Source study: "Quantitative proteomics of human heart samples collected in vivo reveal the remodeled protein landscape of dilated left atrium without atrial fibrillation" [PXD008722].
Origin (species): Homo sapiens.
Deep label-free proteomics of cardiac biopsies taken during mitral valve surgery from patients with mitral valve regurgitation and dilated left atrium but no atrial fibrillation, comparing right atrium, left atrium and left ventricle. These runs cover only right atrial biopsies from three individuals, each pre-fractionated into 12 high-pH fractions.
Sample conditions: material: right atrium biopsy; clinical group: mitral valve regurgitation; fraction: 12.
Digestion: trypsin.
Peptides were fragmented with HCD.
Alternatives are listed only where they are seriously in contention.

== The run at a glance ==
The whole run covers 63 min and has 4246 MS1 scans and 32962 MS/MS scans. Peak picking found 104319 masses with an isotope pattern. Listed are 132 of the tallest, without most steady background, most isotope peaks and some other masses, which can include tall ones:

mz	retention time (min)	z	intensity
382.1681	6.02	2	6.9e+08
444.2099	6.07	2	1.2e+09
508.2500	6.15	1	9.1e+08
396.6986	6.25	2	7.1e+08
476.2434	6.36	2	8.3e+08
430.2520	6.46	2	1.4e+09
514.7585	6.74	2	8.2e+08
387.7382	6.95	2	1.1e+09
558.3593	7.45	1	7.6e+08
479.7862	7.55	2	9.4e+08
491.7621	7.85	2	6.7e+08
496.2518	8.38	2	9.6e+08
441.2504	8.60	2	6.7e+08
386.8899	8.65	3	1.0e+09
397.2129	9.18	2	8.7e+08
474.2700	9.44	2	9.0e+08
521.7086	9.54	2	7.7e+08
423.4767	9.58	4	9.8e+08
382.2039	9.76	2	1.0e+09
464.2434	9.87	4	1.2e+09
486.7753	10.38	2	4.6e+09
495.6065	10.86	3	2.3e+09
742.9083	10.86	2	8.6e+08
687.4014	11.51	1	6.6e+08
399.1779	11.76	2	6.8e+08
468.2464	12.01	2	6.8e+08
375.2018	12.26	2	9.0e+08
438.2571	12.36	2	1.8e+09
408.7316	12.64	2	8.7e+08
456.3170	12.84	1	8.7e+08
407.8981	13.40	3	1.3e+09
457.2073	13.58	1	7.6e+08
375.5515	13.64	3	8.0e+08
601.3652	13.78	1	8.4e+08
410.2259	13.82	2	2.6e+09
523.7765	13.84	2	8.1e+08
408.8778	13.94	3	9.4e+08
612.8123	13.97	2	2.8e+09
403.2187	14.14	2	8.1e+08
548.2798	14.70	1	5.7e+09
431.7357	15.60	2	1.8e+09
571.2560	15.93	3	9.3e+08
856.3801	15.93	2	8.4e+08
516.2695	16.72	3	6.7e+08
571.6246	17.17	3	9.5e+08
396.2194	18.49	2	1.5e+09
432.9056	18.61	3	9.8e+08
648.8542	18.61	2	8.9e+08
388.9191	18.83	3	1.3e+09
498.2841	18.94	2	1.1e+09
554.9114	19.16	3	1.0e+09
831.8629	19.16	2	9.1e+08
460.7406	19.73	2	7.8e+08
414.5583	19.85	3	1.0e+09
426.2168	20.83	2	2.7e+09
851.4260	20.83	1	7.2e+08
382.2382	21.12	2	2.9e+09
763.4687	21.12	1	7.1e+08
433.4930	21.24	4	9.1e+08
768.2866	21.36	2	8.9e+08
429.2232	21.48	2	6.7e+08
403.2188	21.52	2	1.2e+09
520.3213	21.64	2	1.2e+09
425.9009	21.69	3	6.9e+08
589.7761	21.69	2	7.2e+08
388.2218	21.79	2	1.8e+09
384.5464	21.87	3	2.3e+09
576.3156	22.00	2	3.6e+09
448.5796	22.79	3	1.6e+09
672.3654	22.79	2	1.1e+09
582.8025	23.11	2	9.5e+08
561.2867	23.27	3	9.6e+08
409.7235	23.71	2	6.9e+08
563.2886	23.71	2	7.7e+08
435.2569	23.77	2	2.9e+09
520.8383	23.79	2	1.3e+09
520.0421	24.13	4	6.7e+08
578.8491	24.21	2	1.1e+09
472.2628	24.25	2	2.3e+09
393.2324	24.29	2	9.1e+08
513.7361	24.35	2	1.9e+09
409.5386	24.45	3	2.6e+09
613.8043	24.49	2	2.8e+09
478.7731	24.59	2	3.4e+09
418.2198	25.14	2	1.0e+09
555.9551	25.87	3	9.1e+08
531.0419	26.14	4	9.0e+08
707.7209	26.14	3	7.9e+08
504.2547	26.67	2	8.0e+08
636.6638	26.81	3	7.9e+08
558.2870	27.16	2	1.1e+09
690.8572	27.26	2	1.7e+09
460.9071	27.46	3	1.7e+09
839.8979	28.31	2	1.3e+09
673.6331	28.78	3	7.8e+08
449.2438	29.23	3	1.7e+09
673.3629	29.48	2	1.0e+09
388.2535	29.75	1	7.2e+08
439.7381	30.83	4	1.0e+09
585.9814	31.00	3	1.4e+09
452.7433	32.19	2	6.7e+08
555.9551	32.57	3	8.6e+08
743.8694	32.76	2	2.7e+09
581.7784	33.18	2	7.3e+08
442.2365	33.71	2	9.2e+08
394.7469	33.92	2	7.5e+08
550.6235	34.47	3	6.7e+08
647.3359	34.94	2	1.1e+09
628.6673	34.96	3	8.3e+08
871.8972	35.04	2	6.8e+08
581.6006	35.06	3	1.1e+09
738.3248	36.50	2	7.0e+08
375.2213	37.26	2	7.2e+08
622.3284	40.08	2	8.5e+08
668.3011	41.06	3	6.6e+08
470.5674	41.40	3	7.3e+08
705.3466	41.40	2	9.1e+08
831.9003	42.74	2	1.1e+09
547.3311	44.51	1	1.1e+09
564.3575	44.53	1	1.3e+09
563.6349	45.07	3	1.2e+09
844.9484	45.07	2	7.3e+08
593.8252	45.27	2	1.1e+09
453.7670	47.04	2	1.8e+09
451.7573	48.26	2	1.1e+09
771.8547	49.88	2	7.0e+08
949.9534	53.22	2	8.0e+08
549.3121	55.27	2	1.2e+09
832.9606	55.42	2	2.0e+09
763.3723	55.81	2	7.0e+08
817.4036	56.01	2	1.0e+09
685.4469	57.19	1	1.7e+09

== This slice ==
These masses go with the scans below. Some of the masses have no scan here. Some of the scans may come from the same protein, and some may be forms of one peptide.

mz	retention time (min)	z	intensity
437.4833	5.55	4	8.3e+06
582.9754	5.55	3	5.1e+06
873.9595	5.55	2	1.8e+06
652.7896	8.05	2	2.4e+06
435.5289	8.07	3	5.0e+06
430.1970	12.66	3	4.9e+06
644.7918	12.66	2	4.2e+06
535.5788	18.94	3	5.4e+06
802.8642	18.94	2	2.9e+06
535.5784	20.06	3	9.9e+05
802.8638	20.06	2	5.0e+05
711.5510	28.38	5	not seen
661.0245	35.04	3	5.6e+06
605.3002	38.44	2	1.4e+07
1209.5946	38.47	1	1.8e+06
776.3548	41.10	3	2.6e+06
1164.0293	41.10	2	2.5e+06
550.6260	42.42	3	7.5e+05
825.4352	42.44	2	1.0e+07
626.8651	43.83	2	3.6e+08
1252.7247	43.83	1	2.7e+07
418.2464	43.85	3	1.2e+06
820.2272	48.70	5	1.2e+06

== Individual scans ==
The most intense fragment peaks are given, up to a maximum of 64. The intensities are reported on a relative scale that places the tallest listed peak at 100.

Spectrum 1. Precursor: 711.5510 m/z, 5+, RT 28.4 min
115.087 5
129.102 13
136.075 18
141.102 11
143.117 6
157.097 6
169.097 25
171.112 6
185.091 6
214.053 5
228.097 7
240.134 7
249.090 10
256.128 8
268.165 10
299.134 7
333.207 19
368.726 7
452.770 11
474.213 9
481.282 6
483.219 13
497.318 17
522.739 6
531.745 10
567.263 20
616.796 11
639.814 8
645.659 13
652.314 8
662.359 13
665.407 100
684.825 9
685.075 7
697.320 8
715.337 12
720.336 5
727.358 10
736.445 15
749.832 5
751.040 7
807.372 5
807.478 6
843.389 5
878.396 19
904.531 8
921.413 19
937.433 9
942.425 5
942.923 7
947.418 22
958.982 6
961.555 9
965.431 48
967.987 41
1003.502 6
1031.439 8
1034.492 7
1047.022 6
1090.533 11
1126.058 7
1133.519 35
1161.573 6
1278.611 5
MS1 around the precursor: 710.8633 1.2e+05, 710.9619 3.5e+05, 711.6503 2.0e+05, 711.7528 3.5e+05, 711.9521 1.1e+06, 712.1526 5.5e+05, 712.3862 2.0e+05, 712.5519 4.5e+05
Fragment annotation: 497.318 [y4], 665.407 [y6 +PA], 333.207 [y6++], 736.445 [y7 +A], 368.726 [y7++], 807.478 [y8 +A], 904.531 [y9 +P], 452.770 [y9++], 961.555 [y10 +G], 481.282 [y10++], 967.987 [y19++], 645.659 [y19+++], 1003.502 [y20++ +A], 1047.022 [y21++ +S], 1090.533 [y22++ +S], 727.358 [y22+++], 1126.058 [y23++ +A], 751.040 [y23+++], 1161.573 [y24++ +A], 715.337 [b7], 878.396 [b8 +Y], 965.431 [b9 +S], 483.219 [b9++], 531.745 [b10++ +P], 1133.519 [b11 +A], 567.263 [b11++], 616.796 [b12++ +V], 652.314 [b13++ +A], 958.982 [y19-H2O++], 697.320 [b7-H2O], 947.418 [b9-H2O], 474.213 [b9-H2O++], 522.739 [b10-H2O++], 937.433 [a9], 141.102 [internal PA-CO], 143.117 [internal AV-CO], 157.097 [internal SP-CO], 169.097 [internal PA], 171.112 [internal AV], 185.091 [internal SP], 240.134 [internal APA], 256.128 [internal SPA], 268.165 [internal PAV], 136.075 [imm Y]
Possible peptides:
#1 SRPQ(+0.98)ASSYSPAVAASSAPATHTSYSEGPAAPAPKPR | 75%
From: a variant or close relative of LIM domain-binding protein 3 (LDB3, O75112), if the peptide is right

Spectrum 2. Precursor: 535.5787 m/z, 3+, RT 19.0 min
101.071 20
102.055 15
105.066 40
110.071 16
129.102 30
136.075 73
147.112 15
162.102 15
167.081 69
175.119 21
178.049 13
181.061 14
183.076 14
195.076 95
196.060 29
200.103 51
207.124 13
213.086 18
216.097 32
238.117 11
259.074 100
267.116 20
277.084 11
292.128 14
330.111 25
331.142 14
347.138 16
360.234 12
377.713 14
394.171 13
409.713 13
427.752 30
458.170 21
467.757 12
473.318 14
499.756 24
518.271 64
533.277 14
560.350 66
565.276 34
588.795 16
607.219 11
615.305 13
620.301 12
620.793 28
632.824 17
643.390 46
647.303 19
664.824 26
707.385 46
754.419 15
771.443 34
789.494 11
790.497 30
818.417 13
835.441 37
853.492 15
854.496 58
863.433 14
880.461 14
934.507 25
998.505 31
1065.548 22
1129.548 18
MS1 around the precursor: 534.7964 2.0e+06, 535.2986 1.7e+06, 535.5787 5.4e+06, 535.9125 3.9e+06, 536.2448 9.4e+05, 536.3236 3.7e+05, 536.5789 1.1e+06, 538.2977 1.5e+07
Fragment annotation: 147.112 [y1 +K], 360.234 [y3 +RG], 473.318 [y4 +L], 560.350 [y5 +S], 707.385 [y6 +M(+15.99)], 835.441 [y7 +Q], 998.505 [y8 +Y], 499.756 [y8++], 1129.548 [y9 +M], 565.276 [y9++], 664.824 [y11++ +AQ], 277.084 [b2 +EM(+15.99)], 607.219 [b5 +AQM], 129.102 [y1-H2O], 643.390 [y6-CH4SO], 771.443 [y7-CH4SO], 818.417 [y7-NH3], 409.713 [y7-NH3++], 934.507 [y8-CH4SO], 467.757 [y8-CH4SO++], 1065.548 [y9-CH4SO], 533.277 [y9-CH4SO++], 620.301 [y10-H2O++], 620.793 [y10-NH3++], 632.824 [y11-CH4SO++], 213.086 [b2-CH4SO], 259.074 [b2-H2O], 330.111 [b3-H2O], 458.170 [b4-H2O], 102.055 [a1], 331.142 [internal AQM], 347.138 [internal M(+15.99)AQ], 101.071 [imm Q], 136.075 [imm Y]
Possible peptides:
#1 EM(+15.99)AQMYQM(+15.99)SLRGK | 99%
From: LIM domain-binding protein 3 (LDB3, O75112)

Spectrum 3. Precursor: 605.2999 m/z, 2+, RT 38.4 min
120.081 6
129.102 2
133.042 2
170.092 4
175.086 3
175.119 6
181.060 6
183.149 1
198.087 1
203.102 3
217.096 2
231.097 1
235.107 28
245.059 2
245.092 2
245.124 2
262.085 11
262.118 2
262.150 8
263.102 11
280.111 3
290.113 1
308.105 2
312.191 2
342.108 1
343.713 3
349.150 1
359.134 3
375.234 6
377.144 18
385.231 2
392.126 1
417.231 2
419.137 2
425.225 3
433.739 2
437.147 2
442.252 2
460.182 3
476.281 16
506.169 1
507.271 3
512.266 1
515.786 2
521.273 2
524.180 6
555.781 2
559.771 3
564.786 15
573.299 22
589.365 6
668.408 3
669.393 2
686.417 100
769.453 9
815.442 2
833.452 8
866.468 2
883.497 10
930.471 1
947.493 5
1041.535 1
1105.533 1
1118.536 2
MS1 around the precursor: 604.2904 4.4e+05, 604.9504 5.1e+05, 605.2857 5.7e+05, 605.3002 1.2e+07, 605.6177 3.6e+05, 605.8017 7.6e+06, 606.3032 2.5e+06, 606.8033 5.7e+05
Fragment annotation: 175.119 [y1 +R], 262.150 [y2 +S], 375.234 [y3 +I], 476.281 [y4 +T], 589.365 [y5 +L], 686.417 [y6 +P], 343.713 [y6++], 833.452 [y7 +M(+15.99)], 417.231 [y7++], 947.493 [y8 +N], 263.102 [b2 +DF], 377.144 [b3 +N], 524.180 [b4 +M(+15.99)], 245.124 [y2-NH3], 668.408 [y6-H2O], 669.393 [y6-NH3], 769.453 [y7-CH4SO], 815.442 [y7-H2O], 385.231 [y7-CH4SO++], 883.497 [y8-CH4SO], 930.471 [y8-NH3], 245.092 [b2-H2O], 359.134 [b3-H2O], 460.182 [b4-CH4SO], 506.169 [b4-H2O], 235.107 [a2], 349.150 [a3], 573.299 [parent-CH4SO++], 262.085 [internal NM(+15.99)], 262.118 [internal FN], 312.191 [internal PLT], 120.081 [imm F]
Possible peptides:
#1 DFNM(+15.99)PLTISR | 99%
From: LIM domain-binding protein 3 (LDB3, O75112)

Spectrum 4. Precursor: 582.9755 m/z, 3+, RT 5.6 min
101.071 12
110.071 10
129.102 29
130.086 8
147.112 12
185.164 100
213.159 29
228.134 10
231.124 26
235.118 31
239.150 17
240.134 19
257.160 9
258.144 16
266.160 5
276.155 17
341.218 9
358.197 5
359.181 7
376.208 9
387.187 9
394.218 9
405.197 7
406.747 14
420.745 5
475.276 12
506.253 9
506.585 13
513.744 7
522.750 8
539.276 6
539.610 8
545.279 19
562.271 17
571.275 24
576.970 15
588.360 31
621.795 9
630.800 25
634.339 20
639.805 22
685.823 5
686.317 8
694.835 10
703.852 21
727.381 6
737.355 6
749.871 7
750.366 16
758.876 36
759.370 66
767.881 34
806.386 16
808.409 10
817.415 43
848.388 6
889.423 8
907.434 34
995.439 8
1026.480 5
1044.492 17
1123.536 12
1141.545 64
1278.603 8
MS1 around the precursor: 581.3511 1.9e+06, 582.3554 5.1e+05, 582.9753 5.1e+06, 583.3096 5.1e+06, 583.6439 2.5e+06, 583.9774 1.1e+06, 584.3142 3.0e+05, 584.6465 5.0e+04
Fragment annotation: 147.112 [y1 +K], 276.155 [y2 +E], 405.197 [y3 +E], 634.339 [y5 +TK], 806.386 [y7 +GD], 907.434 [y8 +T], 1044.492 [y9 +H], 522.750 [y9++], 1141.545 [y10 +P], 571.275 [y10++], 1278.603 [y11 +H], 639.805 [y11++], 703.852 [y12++ +K], 767.881 [y13++ +Q], 817.415 [y14++ +V], 545.279 [y14+++], 213.159 [b2 +IV], 341.218 [b3 +Q], 420.745 [b7++], 129.102 [y1-H2O], 130.086 [y1-NH3], 258.144 [y2-H2O], 387.187 [y3-H2O], 889.423 [y8-H2O], 1026.480 [y9-H2O], 513.744 [y9-H2O++], 1123.536 [y10-H2O], 562.271 [y10-H2O++], 630.800 [y11-H2O++], 758.876 [y13-H2O++], 759.370 [y13-NH3++], 808.409 [y14-H2O++], 588.360 [b5-H2O], 727.381 [b13-H2O++], 185.164 [a2], 576.970 [parent-H2O+++], 228.134 [internal VQ], 235.118 [internal HP], 257.160 [internal QK], 266.160 [internal KH], 394.218 [internal QKH], 101.071 [imm Q], 110.071 [imm H]
Possible peptides:
#1 IVQKHPHTGDTKEEK | 99%
From: Death-associated protein 1 (DAP, P51397)

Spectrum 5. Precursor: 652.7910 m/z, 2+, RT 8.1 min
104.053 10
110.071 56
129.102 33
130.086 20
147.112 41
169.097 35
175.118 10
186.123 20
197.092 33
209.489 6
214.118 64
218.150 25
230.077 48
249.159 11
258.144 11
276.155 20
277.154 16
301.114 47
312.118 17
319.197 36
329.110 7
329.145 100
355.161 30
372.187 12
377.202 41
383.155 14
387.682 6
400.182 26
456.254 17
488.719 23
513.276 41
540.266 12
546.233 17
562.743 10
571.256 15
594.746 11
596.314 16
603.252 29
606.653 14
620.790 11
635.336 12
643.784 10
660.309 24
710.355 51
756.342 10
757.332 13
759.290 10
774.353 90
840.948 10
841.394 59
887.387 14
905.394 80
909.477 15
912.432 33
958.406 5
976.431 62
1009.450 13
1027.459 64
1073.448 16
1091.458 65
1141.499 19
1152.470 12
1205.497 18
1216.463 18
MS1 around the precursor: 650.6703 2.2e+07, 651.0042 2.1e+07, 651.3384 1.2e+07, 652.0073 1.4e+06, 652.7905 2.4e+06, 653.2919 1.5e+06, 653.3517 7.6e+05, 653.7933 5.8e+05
Fragment annotation: 147.112 [y1 +K], 218.150 [y2 +A], 319.197 [y3 +T], 456.254 [y4 +H], 513.276 [y5 +G], 660.309 [y6 +M(+15.99)], 774.353 [y7 +N], 387.682 [y7++], 905.394 [y8 +M], 976.431 [y9 +A], 488.719 [y9++], 1091.458 [y10 +D], 546.233 [y10++], 1205.497 [y11 +N], 603.252 [y11++], 214.118 [b2 +VN], 329.145 [b3 +D], 400.182 [b4 +A], 129.102 [y1-H2O], 130.086 [y1-NH3], 596.314 [y6-CH4SO], 710.355 [y7-CH4SO], 756.342 [y7-H2O], 757.332 [y7-NH3], 841.394 [y8-CH4SO], 887.387 [y8-H2O], 912.432 [y9-CH4SO], 1027.459 [y10-CH4SO], 1073.448 [y10-H2O], 1141.499 [y11-CH4SO], 571.256 [y11-CH4SO++], 594.746 [y11-NH3++], 197.092 [b2-NH3], 312.118 [b3-NH3], 383.155 [b4-NH3], 186.123 [a2], 372.187 [a4], 620.790 [parent-CH4SO++], 643.784 [parent-H2O++], 230.077 [internal ND], 301.114 [internal NDA], 104.053 [imm M], 110.071 [imm H]
Possible peptides:
#1 VNDAMNM(+15.99)GHTAK | 99%
From: Ubiquinone biosynthesis protein COQ9, mitochondrial (COQ9, O75208)

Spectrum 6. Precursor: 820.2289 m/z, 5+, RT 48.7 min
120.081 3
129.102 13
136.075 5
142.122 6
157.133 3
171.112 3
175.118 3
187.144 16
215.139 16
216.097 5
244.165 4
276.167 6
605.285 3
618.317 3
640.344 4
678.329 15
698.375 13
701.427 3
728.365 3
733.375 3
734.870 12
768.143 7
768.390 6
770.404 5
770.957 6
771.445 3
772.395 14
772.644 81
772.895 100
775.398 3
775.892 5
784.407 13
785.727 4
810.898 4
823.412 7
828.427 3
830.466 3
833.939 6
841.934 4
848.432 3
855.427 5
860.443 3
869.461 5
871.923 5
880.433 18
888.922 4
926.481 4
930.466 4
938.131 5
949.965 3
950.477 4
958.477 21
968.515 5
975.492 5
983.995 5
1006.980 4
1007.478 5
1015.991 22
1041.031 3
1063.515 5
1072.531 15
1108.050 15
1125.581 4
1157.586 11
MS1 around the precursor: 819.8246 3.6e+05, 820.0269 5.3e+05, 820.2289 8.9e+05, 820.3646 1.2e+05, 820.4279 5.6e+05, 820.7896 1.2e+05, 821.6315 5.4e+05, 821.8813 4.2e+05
Fragment annotation: 701.427 [y6], 830.466 [y7 +E], 772.895 [y13++], 823.412 [y14++ +T], 880.433 [y15++ +N], 958.477 [y17++ +GV], 1015.991 [y18++ +D], 1072.531 [y19++ +I], 1108.050 [y20++ +A], 1157.586 [y21++ +V], 215.139 [b2 +IT], 841.934 [b17++], 129.102 [y1-H2O], 848.432 [y15-CH4SO++], 871.923 [y15-NH3++], 926.481 [y17-CH4SO++], 949.965 [y17-NH3++], 983.995 [y18-CH4SO++], 1006.980 [y18-H2O++], 1007.478 [y18-NH3++], 1125.581 [y21-CH4SO++], 187.144 [a2], 171.112 [internal VA], 216.097 [internal QS]
Possible peptides:
#1 ITPGSKAAQSQLSQGDLVVAIDGVNTDTM(+15.99)THLEAQNKIK at M+2 | 85%
From: LIM domain-binding protein 3 (LDB3, O75112)

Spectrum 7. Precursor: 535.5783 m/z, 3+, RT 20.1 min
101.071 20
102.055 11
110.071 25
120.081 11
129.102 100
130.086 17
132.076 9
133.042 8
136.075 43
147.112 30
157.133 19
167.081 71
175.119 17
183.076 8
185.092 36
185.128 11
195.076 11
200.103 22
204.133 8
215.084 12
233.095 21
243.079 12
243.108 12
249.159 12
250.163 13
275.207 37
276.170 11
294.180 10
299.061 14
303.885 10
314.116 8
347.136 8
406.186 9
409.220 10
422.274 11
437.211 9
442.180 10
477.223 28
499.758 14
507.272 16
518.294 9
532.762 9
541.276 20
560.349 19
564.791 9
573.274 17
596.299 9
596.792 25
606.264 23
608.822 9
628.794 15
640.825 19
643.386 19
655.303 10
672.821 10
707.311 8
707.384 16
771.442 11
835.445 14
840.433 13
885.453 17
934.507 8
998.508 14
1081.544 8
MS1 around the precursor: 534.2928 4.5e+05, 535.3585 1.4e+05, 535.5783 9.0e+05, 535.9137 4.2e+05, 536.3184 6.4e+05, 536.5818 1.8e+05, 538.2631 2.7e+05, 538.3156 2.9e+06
The same precursor as scan 2. A modification may sit on another residue here, which would move the fragments between the two sites. The peaks in common include scan 2's y1, y5, y6, y7, y8 and y8++.
Fragment annotation: 147.112 [y1 +K], 204.133 [y2 +G], 560.349 [y5 +SLR], 707.384 [y6 +M(+15.99)], 835.445 [y7 +Q], 998.508 [y8 +Y], 499.758 [y8++], 573.274 [y9++ +M(+15.99)], 672.821 [y11++ +AQ], 129.102 [y1-H2O], 130.086 [y1-NH3], 643.386 [y6-CH4SO], 771.442 [y7-CH4SO], 409.220 [y7-H2O++], 934.507 [y8-CH4SO], 1081.544 [y9-CH4SO], 541.276 [y9-CH4SO++], 628.794 [y10-NH3++], 640.825 [y11-CH4SO++], 243.079 [b2-H2O], 314.116 [b3-H2O], 102.055 [a1], 233.095 [a2], 347.136 [internal AQM(+15.99)], 101.071 [imm Q], 136.075 [imm Y]
Possible peptides:
#1 EMAQM(+15.99)YQM(+15.99)SLRGK | 99%
From: LIM domain-binding protein 3 (LDB3, O75112)

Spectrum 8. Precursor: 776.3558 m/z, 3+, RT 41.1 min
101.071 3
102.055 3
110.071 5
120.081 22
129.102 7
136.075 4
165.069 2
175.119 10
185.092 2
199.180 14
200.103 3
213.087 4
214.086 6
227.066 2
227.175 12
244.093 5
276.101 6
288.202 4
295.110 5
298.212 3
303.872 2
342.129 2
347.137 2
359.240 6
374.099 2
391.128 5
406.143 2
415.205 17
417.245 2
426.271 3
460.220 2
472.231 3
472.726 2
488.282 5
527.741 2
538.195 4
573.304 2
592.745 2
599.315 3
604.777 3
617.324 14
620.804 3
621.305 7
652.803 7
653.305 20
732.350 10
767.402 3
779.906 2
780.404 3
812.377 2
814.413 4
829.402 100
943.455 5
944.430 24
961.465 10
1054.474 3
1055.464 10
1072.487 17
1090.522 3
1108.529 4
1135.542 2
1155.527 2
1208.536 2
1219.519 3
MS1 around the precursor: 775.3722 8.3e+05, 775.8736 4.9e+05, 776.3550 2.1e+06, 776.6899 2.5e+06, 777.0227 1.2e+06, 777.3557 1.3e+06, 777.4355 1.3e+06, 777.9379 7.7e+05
Fragment annotation: 175.119 [y1 +R], 288.202 [y2 +L], 359.240 [y3 +A], 488.282 [y4 +E], 617.324 [y5 +E], 732.350 [y6 +D], 829.402 [y7 +P], 415.205 [y7++], 944.430 [y8 +D], 1072.487 [y9 +Q], 1219.519 [y10 +M(+15.99)], 227.175 [b2 +IL], 298.212 [b3 +A], 426.271 [b4 +Q], 573.304 [b5 +M(+15.99)], 961.465 [b9], 1108.529 [b10 +F], 599.315 [y5-H2O], 812.377 [y7-NH3], 1054.474 [y9-H2O], 1055.464 [y9-NH3], 527.741 [y9-H2O++], 1155.527 [y10-CH4SO], 814.413 [b8-H2O], 943.455 [b9-H2O], 1090.522 [b10-H2O], 199.180 [a2], 185.092 [internal DP-CO], 200.103 [internal AQ], 213.087 [internal DP], 244.093 [internal QD], 276.101 [internal QM(+15.99)], 295.110 [internal FM(+15.99)], 342.129 [internal PDE], 347.137 [internal AQM(+15.99)], 391.128 [internal M(+15.99)QD], 460.220 [internal LAQM(+15.99)], 538.195 [internal FM(+15.99)QD], 101.071 [imm Q], 102.055 [imm E], 120.081 [imm F]
Possible peptides:
#1 ILAQM(+15.99)TGTEFM(+15.99)QDPDEEALR | 99%
From: LIM domain-binding protein 3 (LDB3, O75112)

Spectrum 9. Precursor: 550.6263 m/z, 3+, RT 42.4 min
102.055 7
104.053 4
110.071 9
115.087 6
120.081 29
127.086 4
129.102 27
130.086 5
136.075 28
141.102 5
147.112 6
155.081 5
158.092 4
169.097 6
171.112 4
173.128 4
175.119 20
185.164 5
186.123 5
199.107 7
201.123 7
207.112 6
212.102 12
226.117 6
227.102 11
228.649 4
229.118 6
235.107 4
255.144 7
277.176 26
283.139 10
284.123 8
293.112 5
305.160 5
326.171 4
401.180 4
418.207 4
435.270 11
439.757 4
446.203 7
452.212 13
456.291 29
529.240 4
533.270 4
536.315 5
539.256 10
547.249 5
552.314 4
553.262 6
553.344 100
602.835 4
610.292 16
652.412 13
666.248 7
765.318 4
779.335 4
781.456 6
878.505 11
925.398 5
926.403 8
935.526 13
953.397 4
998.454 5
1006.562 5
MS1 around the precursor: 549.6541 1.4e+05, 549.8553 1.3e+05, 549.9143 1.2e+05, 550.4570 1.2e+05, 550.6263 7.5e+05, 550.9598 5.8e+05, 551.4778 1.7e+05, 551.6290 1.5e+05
Fragment annotation: 175.119 [y1 +R], 456.291 [y4 +PLA], 228.649 [y4++], 553.344 [y5 +P], 277.176 [y5++], 652.412 [y6 +V], 781.456 [y7 +Q(+0.98)], 878.505 [y8 +P], 439.757 [y8++], 935.526 [y9 +G], 1006.562 [y10 +A], 552.314 [y11++ +P], 602.835 [y12++ +T], 212.102 [b3 +GGP], 283.139 [b4 +A], 446.203 [b5 +Y], 547.249 [b6 +T], 998.454 [b11], 158.092 [y1-NH3], 536.315 [y5-NH3], 529.240 [b6-H2O], 255.144 [a4], 418.207 [a5], 127.086 [internal GP-CO], 141.102 [internal PA-CO], 155.081 [internal GP], 169.097 [internal PA], 171.112 [internal TP-CO], 199.107 [internal TP], 201.123 [internal Q(+0.98)V-CO], 207.112 [internal AY-CO], 226.117 [internal GPA], 227.102 [internal PQ(+0.98)], 229.118 [internal Q(+0.98)V], 235.107 [internal AY], 284.123 [internal GPQ(+0.98)], 326.171 [internal PQ(+0.98)V], 452.212 [internal PAGPQ(+0.98)], 136.075 [imm Y]
Possible peptides:
#1 GGPAYTPAGPQ(+0.98)VPPLAR | 99%
From: LIM domain-binding protein 3 (LDB3, O75112)

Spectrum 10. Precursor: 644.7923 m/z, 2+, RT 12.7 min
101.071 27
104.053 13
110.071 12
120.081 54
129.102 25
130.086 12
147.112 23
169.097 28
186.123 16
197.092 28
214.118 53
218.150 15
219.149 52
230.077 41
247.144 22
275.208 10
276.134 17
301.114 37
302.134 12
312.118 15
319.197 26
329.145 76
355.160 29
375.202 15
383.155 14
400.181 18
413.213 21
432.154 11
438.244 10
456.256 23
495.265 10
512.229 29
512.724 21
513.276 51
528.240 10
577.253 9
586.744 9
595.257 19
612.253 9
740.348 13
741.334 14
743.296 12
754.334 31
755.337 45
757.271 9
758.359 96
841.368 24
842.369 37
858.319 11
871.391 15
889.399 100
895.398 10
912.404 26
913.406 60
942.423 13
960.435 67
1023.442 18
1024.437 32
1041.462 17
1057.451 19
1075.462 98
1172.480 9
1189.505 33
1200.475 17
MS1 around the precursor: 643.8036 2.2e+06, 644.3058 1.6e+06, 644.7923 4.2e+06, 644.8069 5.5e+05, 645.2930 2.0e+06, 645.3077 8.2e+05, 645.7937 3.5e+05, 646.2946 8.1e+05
Compared with scan 5, the neutral mass is about 16.00 Da lighter. Shared peaks include scan 5's b2, b3, b4, y1, y2, y3, y4 and y5. Shifted by that mass: that scan's y7 to 758.359, y8 to 889.399, y9 to 960.435, y10 to 1075.462, y11 to 1189.505.
Fragment annotation: 147.112 [y1 +K], 218.150 [y2 +A], 319.197 [y3 +T], 456.256 [y4 +H], 513.276 [y5 +G], 758.359 [y7 +NM], 889.399 [y8 +M], 960.435 [y9 +A], 1075.462 [y10 +D], 1189.505 [y11 +N], 595.257 [y11++], 214.118 [b2 +VN], 329.145 [b3 +D], 400.181 [b4 +A], 129.102 [y1-H2O], 130.086 [y1-NH3], 438.244 [y4-H2O], 495.265 [y5-H2O], 740.348 [y7-H2O], 741.334 [y7-NH3], 871.391 [y8-H2O], 942.423 [y9-H2O], 1057.451 [y10-H2O], 1172.480 [y11-NH3], 586.744 [y11-NH3++], 197.092 [b2-NH3], 312.118 [b3-NH3], 383.155 [b4-NH3], 186.123 [a2], 230.077 [internal ND], 301.114 [internal NDA], 432.154 [internal NDAM], 104.053 [imm M], 110.071 [imm H]
Possible peptides:
#1 VNDAMNMGHTAK | 99%
From: Ubiquinone biosynthesis protein COQ9, mitochondrial (COQ9, O75208)
Probably co-isolated: VFQASPEDHEK (2+, m/z 643.80): 247.144 [b2], 375.202 [b3], 413.213 [y3], 528.240 [y4], 754.334 [y6], 841.368 [y7], 912.404 [y8]

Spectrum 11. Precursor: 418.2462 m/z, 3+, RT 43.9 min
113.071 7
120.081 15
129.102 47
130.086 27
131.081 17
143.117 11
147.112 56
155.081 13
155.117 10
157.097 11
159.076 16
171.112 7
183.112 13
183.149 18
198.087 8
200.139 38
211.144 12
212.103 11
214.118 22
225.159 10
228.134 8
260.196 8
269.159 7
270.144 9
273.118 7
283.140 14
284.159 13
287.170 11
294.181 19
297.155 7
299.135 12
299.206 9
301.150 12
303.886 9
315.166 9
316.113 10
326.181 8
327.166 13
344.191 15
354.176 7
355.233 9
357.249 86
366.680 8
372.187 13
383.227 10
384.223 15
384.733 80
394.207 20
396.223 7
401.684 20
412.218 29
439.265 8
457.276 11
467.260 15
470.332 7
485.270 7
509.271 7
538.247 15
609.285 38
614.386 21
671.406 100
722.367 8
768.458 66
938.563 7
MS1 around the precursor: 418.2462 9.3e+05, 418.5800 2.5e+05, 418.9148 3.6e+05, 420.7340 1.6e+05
Fragment annotation: 147.112 [y1 +K], 260.196 [y2 +I], 357.249 [y3 +P], 470.332 [y4 +L], 614.386 [y6 +GS], 671.406 [y7 +G], 768.458 [y8 +P], 384.733 [y8++], 938.563 [y10 +GL], 159.076 [b2 +AS], 315.166 [b4 +GV], 372.187 [b5 +G], 485.270 [b6 +L], 129.102 [y1-H2O], 130.086 [y1-NH3], 198.087 [b3-H2O], 297.155 [b4-H2O], 354.176 [b5-H2O], 467.260 [b6-H2O], 131.081 [a2], 287.170 [a4], 344.191 [a5], 457.276 [a6], 143.117 [internal GL-CO], 155.081 [internal PG], 157.097 [internal GV], 171.112 [internal GL], 183.149 [internal LP-CO], 211.144 [internal LP], 212.103 [internal PGG], 214.118 [internal GVG], 299.135 [internal PGGS], 301.150 [internal SGVG], 412.218 [internal PGGSL], 509.271 [internal PGGSLP]
Possible peptides:
#1 ASGVGLPGGSLPIK | 99%
From: LIM domain-binding protein 3 (LDB3, O75112)

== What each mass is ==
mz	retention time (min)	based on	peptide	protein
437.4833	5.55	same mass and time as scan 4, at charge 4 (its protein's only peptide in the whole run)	IVQKHPHTGDTKEEK	DAP (rests on one peptide)
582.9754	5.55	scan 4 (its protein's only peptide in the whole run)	IVQKHPHTGDTKEEK	DAP (rests on one peptide)
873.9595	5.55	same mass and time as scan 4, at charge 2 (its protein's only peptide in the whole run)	IVQKHPHTGDTKEEK	DAP (rests on one peptide)
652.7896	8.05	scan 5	VNDAMNM(+15.99)GHTAK	COQ9
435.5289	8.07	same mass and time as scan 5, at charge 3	VNDAMNM(+15.99)GHTAK	COQ9
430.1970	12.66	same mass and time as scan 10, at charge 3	VNDAMNMGHTAK	COQ9
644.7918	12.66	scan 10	VNDAMNMGHTAK	COQ9
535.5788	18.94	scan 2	EM(+15.99)AQMYQM(+15.99)SLRGK	LDB3
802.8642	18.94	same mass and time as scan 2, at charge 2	EM(+15.99)AQMYQM(+15.99)SLRGK	LDB3
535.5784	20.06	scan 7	EMAQM(+15.99)YQM(+15.99)SLRGK	LDB3
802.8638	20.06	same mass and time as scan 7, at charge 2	EMAQM(+15.99)YQM(+15.99)SLRGK	LDB3
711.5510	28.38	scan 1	SRPQ(+0.98)ASSYSPAVAASSAPATHTSYSEGPAAPAPKPR (uncertain)	a variant or close relative of LDB3, if the peptide is right
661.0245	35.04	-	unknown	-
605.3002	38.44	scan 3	DFNM(+15.99)PLTISR	LDB3
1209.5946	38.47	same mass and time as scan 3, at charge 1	DFNM(+15.99)PLTISR	LDB3
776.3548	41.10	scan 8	ILAQM(+15.99)TGTEFM(+15.99)QDPDEEALR	LDB3
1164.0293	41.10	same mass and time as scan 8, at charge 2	ILAQM(+15.99)TGTEFM(+15.99)QDPDEEALR	LDB3
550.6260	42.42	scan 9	GGPAYTPAGPQ(+0.98)VPPLAR	LDB3
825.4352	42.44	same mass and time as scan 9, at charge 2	GGPAYTPAGPQ(+0.98)VPPLAR	LDB3
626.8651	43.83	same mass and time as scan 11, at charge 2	ASGVGLPGGSLPIK	LDB3
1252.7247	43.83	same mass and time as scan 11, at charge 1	ASGVGLPGGSLPIK	LDB3
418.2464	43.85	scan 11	ASGVGLPGGSLPIK	LDB3
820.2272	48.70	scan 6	ITPGSKAAQSQLSQGDLVVAIDGVNTDTM(+15.99)THLEAQNKIK at M+2	LDB3

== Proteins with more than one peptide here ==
- Scans 2, 3, 6, 7, 8, 9 and 11: 6 peptides of LIM domain-binding protein 3 (LDB3, O75112). These scans cover residues 22-70, 209-235, 277-296 and 517-533 of its 727 residues. Scan 1 may belong here too.